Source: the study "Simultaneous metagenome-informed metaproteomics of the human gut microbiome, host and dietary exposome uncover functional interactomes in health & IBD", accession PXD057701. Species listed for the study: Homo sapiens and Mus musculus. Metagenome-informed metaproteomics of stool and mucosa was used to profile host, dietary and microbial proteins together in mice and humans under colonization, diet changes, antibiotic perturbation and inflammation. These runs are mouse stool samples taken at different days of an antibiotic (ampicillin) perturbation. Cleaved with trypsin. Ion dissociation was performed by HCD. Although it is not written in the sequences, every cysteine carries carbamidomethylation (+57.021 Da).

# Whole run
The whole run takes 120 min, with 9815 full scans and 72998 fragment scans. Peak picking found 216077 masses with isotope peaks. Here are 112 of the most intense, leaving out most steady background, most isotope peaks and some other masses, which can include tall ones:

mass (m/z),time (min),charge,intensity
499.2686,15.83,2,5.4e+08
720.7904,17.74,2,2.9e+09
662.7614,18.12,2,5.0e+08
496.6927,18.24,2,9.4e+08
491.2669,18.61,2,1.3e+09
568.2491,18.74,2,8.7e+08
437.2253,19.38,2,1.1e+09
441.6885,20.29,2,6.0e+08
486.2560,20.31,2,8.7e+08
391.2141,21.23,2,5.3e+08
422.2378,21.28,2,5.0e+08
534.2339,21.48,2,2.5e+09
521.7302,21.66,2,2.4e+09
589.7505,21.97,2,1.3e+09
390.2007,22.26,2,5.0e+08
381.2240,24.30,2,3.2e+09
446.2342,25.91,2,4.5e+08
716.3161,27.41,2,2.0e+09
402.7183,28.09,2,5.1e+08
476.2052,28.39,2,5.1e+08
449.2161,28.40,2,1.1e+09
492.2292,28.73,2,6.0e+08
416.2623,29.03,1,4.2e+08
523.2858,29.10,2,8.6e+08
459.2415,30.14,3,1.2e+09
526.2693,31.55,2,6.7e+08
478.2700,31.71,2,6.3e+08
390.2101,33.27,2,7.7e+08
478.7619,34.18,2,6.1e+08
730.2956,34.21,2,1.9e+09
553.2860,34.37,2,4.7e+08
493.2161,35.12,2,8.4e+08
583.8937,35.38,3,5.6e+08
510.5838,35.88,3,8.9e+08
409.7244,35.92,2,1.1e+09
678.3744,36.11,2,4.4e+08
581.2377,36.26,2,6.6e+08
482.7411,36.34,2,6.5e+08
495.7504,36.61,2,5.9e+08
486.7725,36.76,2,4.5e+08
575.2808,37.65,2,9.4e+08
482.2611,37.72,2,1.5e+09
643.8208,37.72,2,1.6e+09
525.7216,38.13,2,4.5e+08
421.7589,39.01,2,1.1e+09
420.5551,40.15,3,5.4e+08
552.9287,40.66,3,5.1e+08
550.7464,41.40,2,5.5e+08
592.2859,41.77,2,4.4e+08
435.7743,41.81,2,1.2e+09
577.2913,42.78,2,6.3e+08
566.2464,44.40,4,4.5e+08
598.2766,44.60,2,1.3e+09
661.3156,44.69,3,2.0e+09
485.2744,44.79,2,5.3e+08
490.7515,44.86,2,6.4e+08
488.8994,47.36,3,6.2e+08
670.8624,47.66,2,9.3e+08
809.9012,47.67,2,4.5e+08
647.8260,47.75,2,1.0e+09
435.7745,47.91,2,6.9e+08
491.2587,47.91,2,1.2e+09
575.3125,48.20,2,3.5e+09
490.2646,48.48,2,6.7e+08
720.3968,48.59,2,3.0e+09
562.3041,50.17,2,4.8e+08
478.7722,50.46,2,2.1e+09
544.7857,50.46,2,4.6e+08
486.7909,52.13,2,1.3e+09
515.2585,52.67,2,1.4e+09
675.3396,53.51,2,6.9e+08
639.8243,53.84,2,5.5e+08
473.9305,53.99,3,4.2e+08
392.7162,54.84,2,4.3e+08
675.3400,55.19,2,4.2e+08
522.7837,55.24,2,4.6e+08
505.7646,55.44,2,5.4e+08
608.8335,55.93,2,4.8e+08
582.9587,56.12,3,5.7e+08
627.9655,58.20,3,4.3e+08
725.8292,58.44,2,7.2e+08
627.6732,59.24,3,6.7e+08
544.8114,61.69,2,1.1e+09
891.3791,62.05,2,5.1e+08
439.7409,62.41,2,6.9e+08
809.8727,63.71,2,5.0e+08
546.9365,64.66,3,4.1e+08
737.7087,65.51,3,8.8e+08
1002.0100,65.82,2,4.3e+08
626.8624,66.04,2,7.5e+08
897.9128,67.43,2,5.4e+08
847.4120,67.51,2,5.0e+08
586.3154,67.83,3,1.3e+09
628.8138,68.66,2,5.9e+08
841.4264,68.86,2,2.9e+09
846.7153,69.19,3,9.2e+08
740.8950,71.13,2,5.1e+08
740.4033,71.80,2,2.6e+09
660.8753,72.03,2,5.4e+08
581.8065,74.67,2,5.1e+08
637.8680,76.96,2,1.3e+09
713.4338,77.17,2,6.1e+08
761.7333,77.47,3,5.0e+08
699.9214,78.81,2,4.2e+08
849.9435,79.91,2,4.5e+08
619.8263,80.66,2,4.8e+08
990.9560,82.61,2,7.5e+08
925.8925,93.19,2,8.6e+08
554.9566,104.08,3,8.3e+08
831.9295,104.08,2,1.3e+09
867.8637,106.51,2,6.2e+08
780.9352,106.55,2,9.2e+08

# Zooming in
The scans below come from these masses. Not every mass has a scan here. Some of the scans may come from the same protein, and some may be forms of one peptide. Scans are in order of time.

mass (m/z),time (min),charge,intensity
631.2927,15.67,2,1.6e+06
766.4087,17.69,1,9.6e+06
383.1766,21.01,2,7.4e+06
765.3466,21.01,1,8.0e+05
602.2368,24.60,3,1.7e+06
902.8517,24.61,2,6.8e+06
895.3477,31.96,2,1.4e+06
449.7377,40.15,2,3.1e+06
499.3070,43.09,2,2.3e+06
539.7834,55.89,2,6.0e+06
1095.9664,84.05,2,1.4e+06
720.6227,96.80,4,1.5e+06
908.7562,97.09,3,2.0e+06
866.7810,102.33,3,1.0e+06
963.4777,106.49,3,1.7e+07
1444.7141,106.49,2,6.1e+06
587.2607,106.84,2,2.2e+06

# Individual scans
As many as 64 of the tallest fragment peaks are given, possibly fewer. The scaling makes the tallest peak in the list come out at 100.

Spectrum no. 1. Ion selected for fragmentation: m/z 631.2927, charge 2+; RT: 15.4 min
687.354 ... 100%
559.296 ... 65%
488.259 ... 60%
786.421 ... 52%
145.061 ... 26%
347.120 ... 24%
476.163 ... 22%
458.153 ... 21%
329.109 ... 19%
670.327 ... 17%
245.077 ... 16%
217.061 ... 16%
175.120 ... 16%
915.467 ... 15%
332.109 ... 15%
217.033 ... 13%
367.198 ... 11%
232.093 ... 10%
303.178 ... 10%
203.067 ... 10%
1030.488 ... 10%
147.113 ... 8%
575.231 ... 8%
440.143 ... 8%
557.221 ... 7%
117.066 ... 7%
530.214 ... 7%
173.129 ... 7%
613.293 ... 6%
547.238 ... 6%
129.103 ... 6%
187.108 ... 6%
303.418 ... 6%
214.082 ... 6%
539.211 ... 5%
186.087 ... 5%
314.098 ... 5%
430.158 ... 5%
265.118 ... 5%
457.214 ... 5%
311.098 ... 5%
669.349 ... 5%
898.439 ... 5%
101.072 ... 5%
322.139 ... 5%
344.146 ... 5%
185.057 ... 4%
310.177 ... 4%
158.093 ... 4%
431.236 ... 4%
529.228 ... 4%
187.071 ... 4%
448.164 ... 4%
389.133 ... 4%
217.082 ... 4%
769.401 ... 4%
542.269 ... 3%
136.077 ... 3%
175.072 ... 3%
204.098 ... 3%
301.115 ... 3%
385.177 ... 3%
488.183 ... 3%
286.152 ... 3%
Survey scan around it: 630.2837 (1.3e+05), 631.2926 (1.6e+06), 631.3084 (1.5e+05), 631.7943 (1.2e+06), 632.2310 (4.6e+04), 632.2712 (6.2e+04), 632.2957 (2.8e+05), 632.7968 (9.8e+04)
Putative peptide: SGSDEVQAGQQR, 99%
Protein: Complement C3 (C3, P01027, Mus musculus)
Peak assignments: {"175.120": "y1+", "303.178": "y2+", "431.236": "y3+", "488.259": "y4+", "559.296": "y5+", "687.354": "y6+", "786.421": "y7+", "915.467": "y8+", "1030.488": "y9+", "145.061": "b2+", "232.093": "b3+", "347.120": "b4+", "476.163": "b5+", "575.231": "b6+", "158.093": "y1-NH3+", "286.152": "y2-NH3+", "542.269": "y5-NH3+", "670.327": "y6-NH3+", "769.401": "y7-NH3+", "898.439": "y8-NH3+", "214.082": "b3-H2O+", "329.109": "b4-H2O+", "458.153": "b5-H2O+", "557.221": "b6-H2O+", "117.066": "a2+", "204.098": "a3+", "547.238": "a6+", "175.072": "int. SD-CO", "185.057": "int. SD-H2O", "186.087": "int. GQ", "203.067": "int. SD", "217.082": "int. DE-CO", "245.077": "int. DE", "314.098": "int. SDE-H2O", "332.109": "int. SDE", "344.146": "int. DEV", "389.133": "int. GSDE", "101.072": "immonium Q"}

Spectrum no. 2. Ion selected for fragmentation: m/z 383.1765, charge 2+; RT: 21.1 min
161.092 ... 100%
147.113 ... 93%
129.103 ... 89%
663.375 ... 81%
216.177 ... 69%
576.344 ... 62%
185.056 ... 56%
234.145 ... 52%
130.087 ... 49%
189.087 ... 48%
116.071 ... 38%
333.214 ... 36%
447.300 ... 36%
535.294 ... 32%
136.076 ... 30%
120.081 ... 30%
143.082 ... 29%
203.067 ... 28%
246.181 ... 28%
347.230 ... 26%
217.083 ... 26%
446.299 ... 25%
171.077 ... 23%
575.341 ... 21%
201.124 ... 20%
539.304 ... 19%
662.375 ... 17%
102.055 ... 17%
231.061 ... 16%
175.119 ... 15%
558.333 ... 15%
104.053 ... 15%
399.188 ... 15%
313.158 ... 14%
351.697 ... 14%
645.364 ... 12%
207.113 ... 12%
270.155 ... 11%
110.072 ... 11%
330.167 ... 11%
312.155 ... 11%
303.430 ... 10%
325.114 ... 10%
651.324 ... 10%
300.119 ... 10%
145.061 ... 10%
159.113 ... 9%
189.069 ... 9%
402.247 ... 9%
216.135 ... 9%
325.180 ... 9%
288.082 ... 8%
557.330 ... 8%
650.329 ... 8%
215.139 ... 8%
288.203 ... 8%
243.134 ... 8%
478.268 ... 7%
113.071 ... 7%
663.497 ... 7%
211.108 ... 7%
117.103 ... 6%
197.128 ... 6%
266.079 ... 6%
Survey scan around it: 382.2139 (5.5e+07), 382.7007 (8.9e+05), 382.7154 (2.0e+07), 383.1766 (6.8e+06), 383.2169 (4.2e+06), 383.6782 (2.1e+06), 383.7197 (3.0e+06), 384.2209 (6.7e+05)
Putative peptide: DDGMLSK, 99%
Protein: Complement C3 (C3, P01027, Mus musculus)
Peak assignments: {"147.113": "y1+", "234.145": "y2+", "347.230": "y3+", "478.268": "y4+", "535.294": "y5+", "650.329": "y6+", "231.061": "b2+", "288.082": "b3+", "129.103": "y1-H2O+", "130.087": "y1-NH3+", "216.135": "y2-H2O+", "203.067": "a2+", "104.053": "immonium M"}

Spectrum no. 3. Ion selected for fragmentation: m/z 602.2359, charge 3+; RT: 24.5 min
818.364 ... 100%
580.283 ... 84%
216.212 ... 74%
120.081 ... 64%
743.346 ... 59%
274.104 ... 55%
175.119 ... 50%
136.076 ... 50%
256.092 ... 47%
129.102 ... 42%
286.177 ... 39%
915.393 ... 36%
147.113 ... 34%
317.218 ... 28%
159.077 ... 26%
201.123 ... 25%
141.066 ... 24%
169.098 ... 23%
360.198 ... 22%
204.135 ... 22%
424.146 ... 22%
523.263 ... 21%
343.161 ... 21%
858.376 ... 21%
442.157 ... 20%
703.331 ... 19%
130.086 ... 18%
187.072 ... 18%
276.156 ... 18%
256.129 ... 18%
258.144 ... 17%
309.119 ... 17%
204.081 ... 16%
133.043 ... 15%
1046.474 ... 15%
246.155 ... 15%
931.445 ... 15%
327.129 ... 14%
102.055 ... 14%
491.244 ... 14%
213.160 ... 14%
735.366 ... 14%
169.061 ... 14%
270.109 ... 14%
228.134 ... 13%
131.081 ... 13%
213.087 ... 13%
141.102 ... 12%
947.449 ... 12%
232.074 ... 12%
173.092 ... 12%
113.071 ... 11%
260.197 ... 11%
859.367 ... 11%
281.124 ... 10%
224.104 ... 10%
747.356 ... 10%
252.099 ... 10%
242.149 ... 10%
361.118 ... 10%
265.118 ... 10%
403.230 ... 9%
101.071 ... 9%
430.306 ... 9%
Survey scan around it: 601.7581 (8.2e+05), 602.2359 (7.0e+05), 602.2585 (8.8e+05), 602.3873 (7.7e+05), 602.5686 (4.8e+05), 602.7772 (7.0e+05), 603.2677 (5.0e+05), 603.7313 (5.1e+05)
Putative peptide: CAEENCFM[Oxidation]QQSQEK, 90%
Protein: Complement C3 (C3, P01027, Mus musculus)
Peak assignments: {"147.113": "y1+", "276.156": "y2+", "491.244": "y4+", "747.356": "y6+", "232.074": "b2+", "361.118": "b3+", "129.102": "y1-H2O+", "130.086": "y1-NH3+", "258.144": "y2-H2O+", "133.043": "a1+", "204.081": "a2+", "101.071": "immonium Q", "102.055": "immonium E", "120.081": "immonium F"}

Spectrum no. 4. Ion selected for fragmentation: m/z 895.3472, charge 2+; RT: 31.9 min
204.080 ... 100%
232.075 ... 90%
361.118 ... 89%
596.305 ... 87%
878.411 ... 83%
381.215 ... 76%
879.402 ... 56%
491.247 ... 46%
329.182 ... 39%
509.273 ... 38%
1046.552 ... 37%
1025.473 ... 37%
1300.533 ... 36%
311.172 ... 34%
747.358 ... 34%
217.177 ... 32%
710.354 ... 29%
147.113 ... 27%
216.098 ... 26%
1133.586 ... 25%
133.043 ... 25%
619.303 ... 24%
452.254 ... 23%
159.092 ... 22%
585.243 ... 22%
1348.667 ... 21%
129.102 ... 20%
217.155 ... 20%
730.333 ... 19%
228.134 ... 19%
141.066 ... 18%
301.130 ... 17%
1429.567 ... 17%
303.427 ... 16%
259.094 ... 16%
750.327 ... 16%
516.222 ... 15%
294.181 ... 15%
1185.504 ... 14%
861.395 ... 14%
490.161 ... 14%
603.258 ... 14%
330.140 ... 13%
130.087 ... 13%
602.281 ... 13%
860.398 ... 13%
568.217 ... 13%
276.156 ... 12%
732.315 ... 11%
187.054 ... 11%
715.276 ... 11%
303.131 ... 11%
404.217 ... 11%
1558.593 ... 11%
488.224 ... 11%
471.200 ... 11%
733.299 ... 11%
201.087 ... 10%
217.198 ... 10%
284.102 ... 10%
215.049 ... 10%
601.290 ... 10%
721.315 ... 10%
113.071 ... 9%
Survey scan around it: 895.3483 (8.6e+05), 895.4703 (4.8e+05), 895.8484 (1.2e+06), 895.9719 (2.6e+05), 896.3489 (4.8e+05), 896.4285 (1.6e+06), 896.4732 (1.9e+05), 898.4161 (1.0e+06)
Compared with scan 3, this peptide measures about 15.01 Da lighter. The peaks in common include that scan's b2+, b3+, y1+, y2+, y4+ and y6+.
Putative peptide: CAEEN[Deamidated]CFMQQSQEK, 99%
Protein: Complement C3 (C3, P01027, Mus musculus)
Peak assignments: {"147.113": "y1+", "276.156": "y2+", "404.217": "y3+", "491.247": "y4+", "619.303": "y5+", "747.358": "y6+", "878.411": "y7+", "1025.473": "y8+", "1185.504": "y9+", "1300.533": "y10+", "1429.567": "y11+", "232.075": "b2+", "361.118": "b3+", "490.161": "b4+", "129.102": "y1-H2O+", "130.087": "y1-NH3+", "601.290": "y5-H2O+", "602.281": "y5-NH3+", "730.333": "y6-NH3+", "860.398": "y7-H2O+", "133.043": "a1+", "204.080": "a2+", "201.087": "int. AE", "216.098": "int. QS", "259.094": "int. EE", "861.395": "y7-H2O+ M+1"}

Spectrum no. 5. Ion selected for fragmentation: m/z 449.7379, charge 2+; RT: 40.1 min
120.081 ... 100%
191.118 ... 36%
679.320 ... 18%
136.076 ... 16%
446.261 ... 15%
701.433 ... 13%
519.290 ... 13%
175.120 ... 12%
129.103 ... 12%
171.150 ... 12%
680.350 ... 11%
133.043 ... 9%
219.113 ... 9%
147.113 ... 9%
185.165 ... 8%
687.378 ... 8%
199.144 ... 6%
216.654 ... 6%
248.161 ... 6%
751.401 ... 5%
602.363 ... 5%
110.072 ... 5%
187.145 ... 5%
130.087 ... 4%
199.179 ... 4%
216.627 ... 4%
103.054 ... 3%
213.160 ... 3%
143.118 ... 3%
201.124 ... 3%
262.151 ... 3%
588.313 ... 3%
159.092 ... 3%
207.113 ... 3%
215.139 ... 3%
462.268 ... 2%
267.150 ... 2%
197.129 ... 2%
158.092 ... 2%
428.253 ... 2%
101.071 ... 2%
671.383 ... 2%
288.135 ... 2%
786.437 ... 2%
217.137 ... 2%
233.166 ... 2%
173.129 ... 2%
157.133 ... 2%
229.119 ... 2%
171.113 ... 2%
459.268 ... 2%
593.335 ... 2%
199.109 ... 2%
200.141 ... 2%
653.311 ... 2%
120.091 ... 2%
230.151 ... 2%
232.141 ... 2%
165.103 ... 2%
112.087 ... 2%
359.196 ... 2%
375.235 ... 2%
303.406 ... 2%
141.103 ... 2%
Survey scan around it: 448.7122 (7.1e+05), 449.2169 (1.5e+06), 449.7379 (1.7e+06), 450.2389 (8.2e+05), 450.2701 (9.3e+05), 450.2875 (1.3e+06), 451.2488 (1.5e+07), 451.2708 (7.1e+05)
Putative peptide: FASFPTTK, 99%
Protein: Alpha globin 1 (Hba-a1, Q91VB8, Mus musculus)
Peak assignments: {"147.113": "y1+", "248.161": "y2+", "446.261": "y4+", "593.335": "y5+", "751.401": "y7+", "219.113": "b2+", "129.103": "y1-H2O+", "130.087": "y1-NH3+", "230.151": "y2-H2O+", "428.253": "y4-H2O+", "288.135": "b3-H2O+", "191.118": "a2+", "171.113": "int. PT-CO", "199.109": "int. PT", "120.081": "immonium F"}

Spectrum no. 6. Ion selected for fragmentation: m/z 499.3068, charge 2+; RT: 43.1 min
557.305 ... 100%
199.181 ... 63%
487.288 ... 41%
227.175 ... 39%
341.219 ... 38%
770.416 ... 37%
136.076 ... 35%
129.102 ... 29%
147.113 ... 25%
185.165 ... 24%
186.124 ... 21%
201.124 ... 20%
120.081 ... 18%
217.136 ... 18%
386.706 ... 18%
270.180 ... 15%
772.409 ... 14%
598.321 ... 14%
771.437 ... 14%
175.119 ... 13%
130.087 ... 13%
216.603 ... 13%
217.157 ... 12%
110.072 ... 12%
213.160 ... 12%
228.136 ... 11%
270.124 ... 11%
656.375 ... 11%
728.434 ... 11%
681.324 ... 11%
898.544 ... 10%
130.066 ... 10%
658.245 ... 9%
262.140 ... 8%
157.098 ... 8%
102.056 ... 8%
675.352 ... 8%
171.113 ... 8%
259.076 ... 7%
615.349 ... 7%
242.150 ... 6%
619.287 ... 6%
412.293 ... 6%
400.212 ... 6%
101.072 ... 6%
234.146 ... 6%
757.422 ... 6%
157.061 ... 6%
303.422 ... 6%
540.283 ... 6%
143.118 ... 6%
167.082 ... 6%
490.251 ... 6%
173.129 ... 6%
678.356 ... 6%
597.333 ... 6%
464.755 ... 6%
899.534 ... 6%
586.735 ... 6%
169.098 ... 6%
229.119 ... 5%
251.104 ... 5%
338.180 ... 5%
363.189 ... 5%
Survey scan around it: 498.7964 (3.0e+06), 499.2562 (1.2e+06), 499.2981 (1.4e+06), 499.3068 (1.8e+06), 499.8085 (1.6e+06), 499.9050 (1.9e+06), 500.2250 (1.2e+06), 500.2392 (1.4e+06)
Putative peptide: VGLIQPGSVK, 99%
Protein: Complement C3 (C3, P01027, Mus musculus)
Peak assignments: {"147.113": "y1+", "487.288": "y5+", "615.349": "y6+", "728.434": "y7+", "898.544": "y9+", "157.098": "b2+", "270.180": "b3+", "130.087": "y1-NH3+", "597.333": "y6-H2O+", "598.321": "y6-NH3+", "129.102": "a2+", "101.072": "immonium Q"}

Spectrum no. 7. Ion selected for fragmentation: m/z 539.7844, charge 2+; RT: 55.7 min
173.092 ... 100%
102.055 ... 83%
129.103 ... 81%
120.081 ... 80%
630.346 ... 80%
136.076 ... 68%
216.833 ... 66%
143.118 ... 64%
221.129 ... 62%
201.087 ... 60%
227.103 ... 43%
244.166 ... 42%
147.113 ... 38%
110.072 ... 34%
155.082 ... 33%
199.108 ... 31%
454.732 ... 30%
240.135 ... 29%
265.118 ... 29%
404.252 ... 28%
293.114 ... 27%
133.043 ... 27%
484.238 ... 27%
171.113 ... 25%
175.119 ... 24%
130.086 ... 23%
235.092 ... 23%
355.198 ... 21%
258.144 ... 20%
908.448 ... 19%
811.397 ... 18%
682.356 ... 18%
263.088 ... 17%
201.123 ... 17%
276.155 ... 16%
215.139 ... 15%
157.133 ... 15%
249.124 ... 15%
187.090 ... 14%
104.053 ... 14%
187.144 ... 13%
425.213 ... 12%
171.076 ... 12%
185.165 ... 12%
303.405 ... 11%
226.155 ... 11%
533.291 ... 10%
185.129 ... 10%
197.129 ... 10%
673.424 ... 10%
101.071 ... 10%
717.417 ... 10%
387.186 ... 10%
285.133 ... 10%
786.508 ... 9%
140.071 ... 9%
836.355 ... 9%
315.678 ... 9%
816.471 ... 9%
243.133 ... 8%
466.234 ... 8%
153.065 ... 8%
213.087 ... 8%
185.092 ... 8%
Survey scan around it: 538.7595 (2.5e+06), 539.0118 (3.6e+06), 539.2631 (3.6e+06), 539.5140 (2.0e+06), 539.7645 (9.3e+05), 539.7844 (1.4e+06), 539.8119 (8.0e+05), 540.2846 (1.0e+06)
Putative peptide: GLPEGFAYPK, 85% / something unlisted, 15%
Protein: Sulfide:quinone oxidoreductase, mitochondrial (Sqor, Q9R112, Mus musculus)
Peak assignments: {"147.113": "y1+", "244.166": "y2+", "682.356": "y6+", "811.397": "y7+", "908.448": "y8+", "454.732": "y8++", "171.113": "b2+", "129.103": "y1-H2O+", "130.086": "y1-NH3+", "226.155": "y2-H2O+", "143.118": "a2+", "102.055": "immonium E", "120.081": "immonium F", "136.076": "immonium Y"}

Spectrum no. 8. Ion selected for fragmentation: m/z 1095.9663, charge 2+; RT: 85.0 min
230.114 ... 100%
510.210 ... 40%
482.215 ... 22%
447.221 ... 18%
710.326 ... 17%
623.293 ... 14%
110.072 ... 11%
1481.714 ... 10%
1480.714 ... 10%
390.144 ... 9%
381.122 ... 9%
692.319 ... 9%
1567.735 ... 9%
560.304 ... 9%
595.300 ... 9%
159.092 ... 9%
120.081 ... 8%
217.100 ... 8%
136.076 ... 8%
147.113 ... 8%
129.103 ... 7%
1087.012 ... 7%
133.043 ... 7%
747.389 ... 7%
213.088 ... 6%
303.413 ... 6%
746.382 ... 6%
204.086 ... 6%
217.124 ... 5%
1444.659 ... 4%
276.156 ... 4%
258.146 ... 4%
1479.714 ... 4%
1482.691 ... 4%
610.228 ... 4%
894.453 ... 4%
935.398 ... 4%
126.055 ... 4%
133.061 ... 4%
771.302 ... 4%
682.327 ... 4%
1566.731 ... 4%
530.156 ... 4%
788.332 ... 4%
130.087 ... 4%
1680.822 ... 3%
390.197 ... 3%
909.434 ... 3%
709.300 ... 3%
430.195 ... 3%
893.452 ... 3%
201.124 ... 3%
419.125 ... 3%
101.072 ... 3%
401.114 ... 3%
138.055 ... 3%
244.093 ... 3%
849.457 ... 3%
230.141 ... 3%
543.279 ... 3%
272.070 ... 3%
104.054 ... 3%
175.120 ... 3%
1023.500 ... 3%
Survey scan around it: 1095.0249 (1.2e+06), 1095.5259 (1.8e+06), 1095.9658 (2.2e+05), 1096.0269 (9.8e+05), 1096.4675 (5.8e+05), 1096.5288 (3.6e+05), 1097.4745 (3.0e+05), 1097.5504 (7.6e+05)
Putative peptide: QCEELGAFTESMVVYGCPN, 90%
Protein: Complement C3 (C3, P01027, Mus musculus)
Peak assignments: {"133.061": "y1+", "230.114": "y2+", "390.144": "y3+", "610.228": "y5+", "709.300": "y6+", "788.332": "b7+", "935.398": "b8+", "213.088": "y2-NH3+", "272.070": "b2-NH3+", "401.114": "b3-NH3+", "530.156": "b4-NH3+", "771.302": "b7-NH3+", "101.072": "a1+", "381.122": "int. YGC", "419.125": "int. CEE", "104.054": "immonium M", "120.081": "immonium F", "133.043": "immonium C(cam)", "136.076": "immonium Y"}

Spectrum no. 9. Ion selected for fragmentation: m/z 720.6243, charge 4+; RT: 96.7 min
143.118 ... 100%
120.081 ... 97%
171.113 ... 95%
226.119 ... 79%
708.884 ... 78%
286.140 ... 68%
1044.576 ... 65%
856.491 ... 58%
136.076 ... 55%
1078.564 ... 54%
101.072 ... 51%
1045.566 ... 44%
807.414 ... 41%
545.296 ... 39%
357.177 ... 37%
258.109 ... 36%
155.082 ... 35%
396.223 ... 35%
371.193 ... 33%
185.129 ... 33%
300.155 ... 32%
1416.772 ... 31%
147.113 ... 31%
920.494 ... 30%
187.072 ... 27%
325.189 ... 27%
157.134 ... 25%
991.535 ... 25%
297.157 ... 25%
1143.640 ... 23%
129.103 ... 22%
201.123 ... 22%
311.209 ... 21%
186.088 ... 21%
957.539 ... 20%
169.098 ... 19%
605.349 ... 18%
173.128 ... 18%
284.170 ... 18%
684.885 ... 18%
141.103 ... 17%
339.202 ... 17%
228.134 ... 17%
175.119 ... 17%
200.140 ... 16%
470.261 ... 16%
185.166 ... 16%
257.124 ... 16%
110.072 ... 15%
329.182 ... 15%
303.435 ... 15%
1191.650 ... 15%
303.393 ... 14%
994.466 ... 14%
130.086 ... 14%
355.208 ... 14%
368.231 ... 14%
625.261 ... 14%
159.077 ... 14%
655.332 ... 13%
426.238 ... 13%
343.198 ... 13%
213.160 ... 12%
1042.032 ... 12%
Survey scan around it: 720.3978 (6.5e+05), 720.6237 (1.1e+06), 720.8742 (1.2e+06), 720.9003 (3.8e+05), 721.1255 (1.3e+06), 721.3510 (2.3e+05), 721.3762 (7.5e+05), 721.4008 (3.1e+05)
Putative peptide: VADALANAAGH[Oxidation]LDDLPGALSALSDLHAHK, 65% / something unlisted, 35%
Protein: Alpha globin 1 (Hba-a1, Q91VB8, Mus musculus), if the peptide is right
Peak assignments: {"147.113": "y1+", "284.170": "y2+", "355.208": "y3+", "605.349": "y5+", "807.414": "y7+", "920.494": "y8+", "991.535": "y9+", "1078.564": "y10+", "1191.650": "y11+", "1416.772": "y14+", "708.884": "y14++", "1042.032": "y20++", "171.113": "b2+", "286.140": "b3+", "357.177": "b4+", "470.261": "b5+", "129.103": "y1-H2O+", "130.086": "y1-NH3+", "143.118": "a2+", "329.182": "a4+", "226.119": "int. PGA", "257.124": "int. ANA", "258.109": "int. ADA", "300.155": "int. DAL", "339.202": "int. LPGA", "343.198": "int. ALSA", "371.193": "int. ADAL", "110.072": "immonium H"}

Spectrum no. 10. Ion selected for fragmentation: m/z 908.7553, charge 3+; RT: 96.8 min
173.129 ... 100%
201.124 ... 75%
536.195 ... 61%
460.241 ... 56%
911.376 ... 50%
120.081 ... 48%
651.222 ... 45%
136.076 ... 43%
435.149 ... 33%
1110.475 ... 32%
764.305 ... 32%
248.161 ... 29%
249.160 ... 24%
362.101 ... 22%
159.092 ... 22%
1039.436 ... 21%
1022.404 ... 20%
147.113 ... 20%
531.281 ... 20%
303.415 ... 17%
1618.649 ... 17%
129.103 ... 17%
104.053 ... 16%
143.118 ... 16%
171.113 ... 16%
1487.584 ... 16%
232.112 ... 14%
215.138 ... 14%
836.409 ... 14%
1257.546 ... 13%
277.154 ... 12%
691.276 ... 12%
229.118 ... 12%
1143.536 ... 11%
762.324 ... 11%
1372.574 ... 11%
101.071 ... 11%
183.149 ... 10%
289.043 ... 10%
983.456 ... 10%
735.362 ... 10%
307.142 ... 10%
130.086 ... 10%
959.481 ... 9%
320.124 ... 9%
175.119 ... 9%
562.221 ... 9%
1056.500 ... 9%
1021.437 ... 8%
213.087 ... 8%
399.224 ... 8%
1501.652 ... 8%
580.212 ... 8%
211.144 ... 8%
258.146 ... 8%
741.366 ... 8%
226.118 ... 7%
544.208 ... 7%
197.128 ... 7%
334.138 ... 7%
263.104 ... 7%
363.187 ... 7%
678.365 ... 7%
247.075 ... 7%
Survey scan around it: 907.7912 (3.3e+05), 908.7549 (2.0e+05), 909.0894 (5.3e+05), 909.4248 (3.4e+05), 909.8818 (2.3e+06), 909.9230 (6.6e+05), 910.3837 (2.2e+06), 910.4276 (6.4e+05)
Putative peptide: YLGDVDATMSILDISM[Oxidation]M[Oxidation]TGFAPDTK, 55% / YLGDVDATM[Oxidation]SILDISMM[Oxidation]TGFAPDTK, 30% / something unlisted, 15%
The fragments leave the site open.
Protein: Complement C3 (C3, P01027, Mus musculus)
Peak assignments for the leading candidate: {"147.113": "y1+", "248.161": "y2+", "363.187": "y3+", "460.241": "y4+", "531.281": "y5+", "735.362": "y7+", "836.409": "y8+", "983.456": "y9+", "277.154": "b2+", "129.103": "y1-H2O+", "130.086": "y1-NH3+", "249.160": "a2+", "104.053": "immonium M", "120.081": "immonium F", "136.076": "immonium Y"}

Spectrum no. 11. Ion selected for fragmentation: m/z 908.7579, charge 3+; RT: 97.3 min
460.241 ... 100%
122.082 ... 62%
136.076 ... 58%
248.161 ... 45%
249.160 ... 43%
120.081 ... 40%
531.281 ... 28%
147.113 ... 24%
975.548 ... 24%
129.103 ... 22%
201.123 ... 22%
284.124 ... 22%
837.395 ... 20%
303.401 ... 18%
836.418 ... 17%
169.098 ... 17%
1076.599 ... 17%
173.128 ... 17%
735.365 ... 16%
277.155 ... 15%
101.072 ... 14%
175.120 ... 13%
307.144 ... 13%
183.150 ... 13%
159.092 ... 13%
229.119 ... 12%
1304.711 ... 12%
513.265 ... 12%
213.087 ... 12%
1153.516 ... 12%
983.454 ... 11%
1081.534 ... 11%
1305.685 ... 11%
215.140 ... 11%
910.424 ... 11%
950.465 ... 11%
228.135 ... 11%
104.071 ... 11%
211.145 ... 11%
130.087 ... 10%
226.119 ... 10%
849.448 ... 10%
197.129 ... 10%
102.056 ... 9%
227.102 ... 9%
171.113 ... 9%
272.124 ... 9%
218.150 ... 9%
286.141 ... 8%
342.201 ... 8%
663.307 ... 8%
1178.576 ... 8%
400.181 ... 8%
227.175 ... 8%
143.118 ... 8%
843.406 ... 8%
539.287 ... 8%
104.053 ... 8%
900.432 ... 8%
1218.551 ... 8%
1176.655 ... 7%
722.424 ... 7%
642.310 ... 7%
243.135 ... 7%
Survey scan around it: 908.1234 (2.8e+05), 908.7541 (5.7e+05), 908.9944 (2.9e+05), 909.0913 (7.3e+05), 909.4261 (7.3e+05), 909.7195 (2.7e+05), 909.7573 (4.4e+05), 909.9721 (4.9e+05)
Putative peptide: YLGDVDATMSILDISM[Oxidation]M[Oxidation]TGFAPDTK, 55% / YLGDVDATM[Oxidation]SILDISMM[Oxidation]TGFAPDTK, 30% / something unlisted, 15%
The fragments leave the site open.
Protein: Complement C3 (C3, P01027, Mus musculus)
Peak assignments for the leading candidate: {"147.113": "y1+", "248.161": "y2+", "460.241": "y4+", "531.281": "y5+", "735.365": "y7+", "836.418": "y8+", "983.454": "y9+", "277.155": "b2+", "663.307": "b6+", "129.103": "y1-H2O+", "130.087": "y1-NH3+", "513.265": "y5-H2O+", "1153.516": "y11-CH4SO+", "249.160": "a2+", "143.118": "int. LG-CO", "169.098": "int. AP", "171.113": "int. LG", "173.128": "int. SI-CO", "201.123": "int. SI", "213.087": "int. PD", "227.175": "int. IL", "229.119": "int. LD", "272.124": "int. GDV", "284.124": "int. APD", "286.141": "int. LGD", "342.201": "int. ILD", "104.053": "immonium M", "120.081": "immonium F", "136.076": "immonium Y"}

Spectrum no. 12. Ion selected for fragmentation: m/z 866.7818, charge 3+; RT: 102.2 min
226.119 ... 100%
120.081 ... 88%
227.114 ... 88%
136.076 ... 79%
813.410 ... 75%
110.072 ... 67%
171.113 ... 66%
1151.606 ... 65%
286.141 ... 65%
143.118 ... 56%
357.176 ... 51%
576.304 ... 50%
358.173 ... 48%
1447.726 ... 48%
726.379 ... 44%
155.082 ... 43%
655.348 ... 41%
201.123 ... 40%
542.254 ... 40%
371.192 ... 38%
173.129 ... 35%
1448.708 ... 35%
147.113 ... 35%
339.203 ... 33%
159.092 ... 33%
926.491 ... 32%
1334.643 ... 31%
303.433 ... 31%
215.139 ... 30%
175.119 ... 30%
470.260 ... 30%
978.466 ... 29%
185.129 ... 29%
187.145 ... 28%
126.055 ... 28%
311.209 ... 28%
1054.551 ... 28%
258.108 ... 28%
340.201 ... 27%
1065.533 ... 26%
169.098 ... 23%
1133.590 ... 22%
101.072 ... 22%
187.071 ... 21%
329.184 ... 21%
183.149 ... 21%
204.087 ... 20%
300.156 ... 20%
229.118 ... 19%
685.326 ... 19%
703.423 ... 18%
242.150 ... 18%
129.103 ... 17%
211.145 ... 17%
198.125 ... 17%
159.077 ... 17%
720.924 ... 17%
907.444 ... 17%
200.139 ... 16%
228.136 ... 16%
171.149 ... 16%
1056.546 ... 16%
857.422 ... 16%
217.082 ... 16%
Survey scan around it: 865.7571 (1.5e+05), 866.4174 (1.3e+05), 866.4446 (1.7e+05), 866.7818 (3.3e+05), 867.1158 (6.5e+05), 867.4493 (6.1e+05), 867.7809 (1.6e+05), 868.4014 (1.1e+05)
Putative peptide: VADALANAAGHLDDLPGALSALSDLHA, 99%
Protein: Alpha globin 1 (Hba-a1, Q91VB8, Mus musculus)
Peak assignments: {"227.114": "y2+", "340.201": "y3+", "542.254": "y5+", "813.410": "y8+", "926.491": "y9+", "1054.551": "y11+", "1151.606": "y12+", "576.304": "y12++", "171.113": "b2+", "286.141": "b3+", "357.176": "b4+", "470.260": "b5+", "655.348": "b7+", "726.379": "b8+", "1334.643": "b14+", "1447.726": "b15+", "1133.590": "y12-H2O+", "143.118": "a2+", "329.184": "a4+", "155.082": "int. PG", "159.077": "int. SA", "173.129": "int. LS-CO", "183.149": "int. LP-CO", "185.129": "int. AL", "187.071": "int. AD", "201.123": "int. LS", "211.145": "int. LP", "226.119": "int. PGA", "229.118": "int. LD", "242.150": "int. GAL", "258.108": "int. ADA", "300.156": "int. DAL", "339.203": "int. LPGA", "371.192": "int. ADAL", "110.072": "immonium H"}

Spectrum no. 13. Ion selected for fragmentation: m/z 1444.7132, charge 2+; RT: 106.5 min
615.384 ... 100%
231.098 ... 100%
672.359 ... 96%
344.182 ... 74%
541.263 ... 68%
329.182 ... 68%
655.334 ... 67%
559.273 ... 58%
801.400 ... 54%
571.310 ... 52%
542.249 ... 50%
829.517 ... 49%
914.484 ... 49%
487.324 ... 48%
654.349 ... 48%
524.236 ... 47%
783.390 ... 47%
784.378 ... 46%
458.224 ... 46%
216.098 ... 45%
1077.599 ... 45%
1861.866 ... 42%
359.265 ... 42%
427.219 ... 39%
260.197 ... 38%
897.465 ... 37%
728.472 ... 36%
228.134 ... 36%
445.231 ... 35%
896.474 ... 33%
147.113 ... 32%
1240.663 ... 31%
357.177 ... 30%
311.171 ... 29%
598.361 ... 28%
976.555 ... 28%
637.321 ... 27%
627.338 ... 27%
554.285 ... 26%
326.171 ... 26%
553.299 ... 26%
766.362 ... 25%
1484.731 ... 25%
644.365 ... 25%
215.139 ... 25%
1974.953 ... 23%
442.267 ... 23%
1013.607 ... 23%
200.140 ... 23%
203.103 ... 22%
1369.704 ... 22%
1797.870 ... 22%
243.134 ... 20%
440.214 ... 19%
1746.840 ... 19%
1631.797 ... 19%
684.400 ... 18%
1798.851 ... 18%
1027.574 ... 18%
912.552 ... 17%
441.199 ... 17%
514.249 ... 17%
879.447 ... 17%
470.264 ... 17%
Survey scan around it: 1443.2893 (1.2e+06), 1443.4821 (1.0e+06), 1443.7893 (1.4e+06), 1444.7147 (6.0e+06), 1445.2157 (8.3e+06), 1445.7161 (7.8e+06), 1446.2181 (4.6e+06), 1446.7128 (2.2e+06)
Putative peptide: TELTNIELLDDFDEYTM[Oxidation]TIQQVIK, 99%
Protein: Complement C3 (C3, P01027, Mus musculus)
Peak assignments: {"147.113": "y1+", "260.197": "y2+", "359.265": "y3+", "487.324": "y4+", "615.384": "y5+", "728.472": "y6+", "829.517": "y7+", "976.555": "y8+", "1077.599": "y9+", "1240.663": "y10+", "1369.704": "y11+", "1484.731": "y12+", "1631.797": "y13+", "1746.840": "y14+", "1861.866": "y15+", "1974.953": "y16+", "231.098": "b2+", "344.182": "b3+", "445.231": "b4+", "559.273": "b5+", "672.359": "b6+", "801.400": "b7+", "914.484": "b8+", "1027.574": "b9+", "598.361": "y5-NH3+", "912.552": "y8-CH4SO+", "1013.607": "y9-CH4SO+", "326.171": "b3-H2O+", "427.219": "b4-H2O+", "541.263": "b5-H2O+", "542.249": "b5-NH3+", "654.349": "b6-H2O+", "655.334": "b6-NH3+", "783.390": "b7-H2O+", "784.378": "b7-NH3+", "896.474": "b8-H2O+", "897.465": "b8-NH3+", "203.103": "a2+", "644.365": "a6+", "200.140": "int. NI-CO", "215.139": "int. LT", "216.098": "int. TN", "228.134": "int. NI", "243.134": "int. EL", "311.171": "int. LTN-H2O", "329.182": "int. LTN", "357.177": "int. NIE", "442.267": "int. LTNI", "458.224": "int. ELTN", "470.264": "int. NIEL"}

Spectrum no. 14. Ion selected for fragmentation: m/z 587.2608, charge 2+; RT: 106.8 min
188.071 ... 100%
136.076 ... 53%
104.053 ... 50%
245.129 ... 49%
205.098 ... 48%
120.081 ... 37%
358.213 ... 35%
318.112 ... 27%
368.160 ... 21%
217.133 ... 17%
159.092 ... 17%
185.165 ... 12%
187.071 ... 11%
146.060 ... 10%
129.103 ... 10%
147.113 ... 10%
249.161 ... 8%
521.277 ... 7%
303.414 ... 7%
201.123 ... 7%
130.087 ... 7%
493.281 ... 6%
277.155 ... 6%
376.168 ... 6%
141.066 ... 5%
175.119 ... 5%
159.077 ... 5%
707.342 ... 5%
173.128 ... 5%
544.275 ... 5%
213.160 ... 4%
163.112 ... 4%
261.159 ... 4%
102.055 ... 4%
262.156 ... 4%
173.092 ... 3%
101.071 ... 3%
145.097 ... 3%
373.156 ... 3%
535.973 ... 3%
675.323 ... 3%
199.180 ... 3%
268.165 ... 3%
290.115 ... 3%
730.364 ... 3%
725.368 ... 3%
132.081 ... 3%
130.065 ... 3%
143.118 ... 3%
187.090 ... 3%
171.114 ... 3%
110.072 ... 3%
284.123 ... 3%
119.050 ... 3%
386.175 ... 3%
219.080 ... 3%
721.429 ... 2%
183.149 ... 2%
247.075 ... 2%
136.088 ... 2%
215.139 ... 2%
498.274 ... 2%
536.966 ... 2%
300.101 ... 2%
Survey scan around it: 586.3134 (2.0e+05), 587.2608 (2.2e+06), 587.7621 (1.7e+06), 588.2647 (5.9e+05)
Putative peptide: ADMMPFLYW, 98%
Protein: Sulfide:quinone oxidoreductase, mitochondrial (Sqor, Q9R112, Mus musculus)
Peak assignments: {"205.098": "y1+", "368.160": "y2+", "725.368": "y5+", "187.071": "b2+", "318.112": "b3+", "300.101": "b3-H2O+", "159.077": "a2+", "290.115": "a3+", "217.133": "int. PF-CO", "219.080": "int. DM-CO", "245.129": "int. PF", "247.075": "int. DM", "249.161": "int. LY-CO", "261.159": "int. FL", "277.155": "int. LY", "358.213": "int. PFL", "376.168": "int. MPF", "521.277": "int. PFLY", "104.053": "immonium M", "120.081": "immonium F", "136.076": "immonium Y", "159.092": "immonium W"}

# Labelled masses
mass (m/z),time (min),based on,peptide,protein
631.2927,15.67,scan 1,SGSDEVQAGQQR,C3
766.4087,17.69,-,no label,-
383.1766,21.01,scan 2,DDGMLSK,C3
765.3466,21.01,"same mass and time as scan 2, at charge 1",DDGMLSK,C3
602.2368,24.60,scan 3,CAEENCFM[Oxidation]QQSQEK,C3
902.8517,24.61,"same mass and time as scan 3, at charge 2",CAEENCFM[Oxidation]QQSQEK,C3
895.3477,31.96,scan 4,CAEEN[Deamidated]CFMQQSQEK,C3
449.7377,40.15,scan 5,FASFPTTK,Hba-a1
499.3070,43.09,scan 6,VGLIQPGSVK,C3
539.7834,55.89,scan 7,GLPEGFAYPK,Sqor
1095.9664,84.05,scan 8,QCEELGAFTESMVVYGCPN,C3
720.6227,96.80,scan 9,VADALANAAGH[Oxidation]LDDLPGALSALSDLHAHK (uncertain),"Hba-a1, if the peptide is right"
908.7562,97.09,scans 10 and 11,YLGDVDATMSILDISM[Oxidation]M[Oxidation]TGFAPDTK (site uncertain),C3
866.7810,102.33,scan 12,VADALANAAGHLDDLPGALSALSDLHA,Hba-a1
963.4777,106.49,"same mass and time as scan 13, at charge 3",TELTNIELLDDFDEYTM[Oxidation]TIQQVIK,C3
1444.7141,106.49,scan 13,TELTNIELLDDFDEYTM[Oxidation]TIQQVIK,C3
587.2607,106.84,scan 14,ADMMPFLYW,Sqor

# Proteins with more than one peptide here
- Scans 1, 2, 3, 4, 6, 8, 10, 11 and 13: 7 peptides of Complement C3 (C3, P01027, Mus musculus). These scans cover residues 1392-1416, 1469-1478, 1498-1504, 1513-1526, 1547-1582 and 1645-1663 of its 1663 residues.
- Scans 5 and 12: 2 peptides of Alpha globin 1 (Hba-a1, Q91VB8, Mus musculus). These scans cover residues 34-41 and 63-89 of its 142 residues. Scan 9 may belong here too.
- Scans 7 and 14: 2 peptides of Sulfide:quinone oxidoreductase, mitochondrial (Sqor, Q9R112, Mus musculus). These scans cover residues 156-165 and 419-427 of its 450 residues.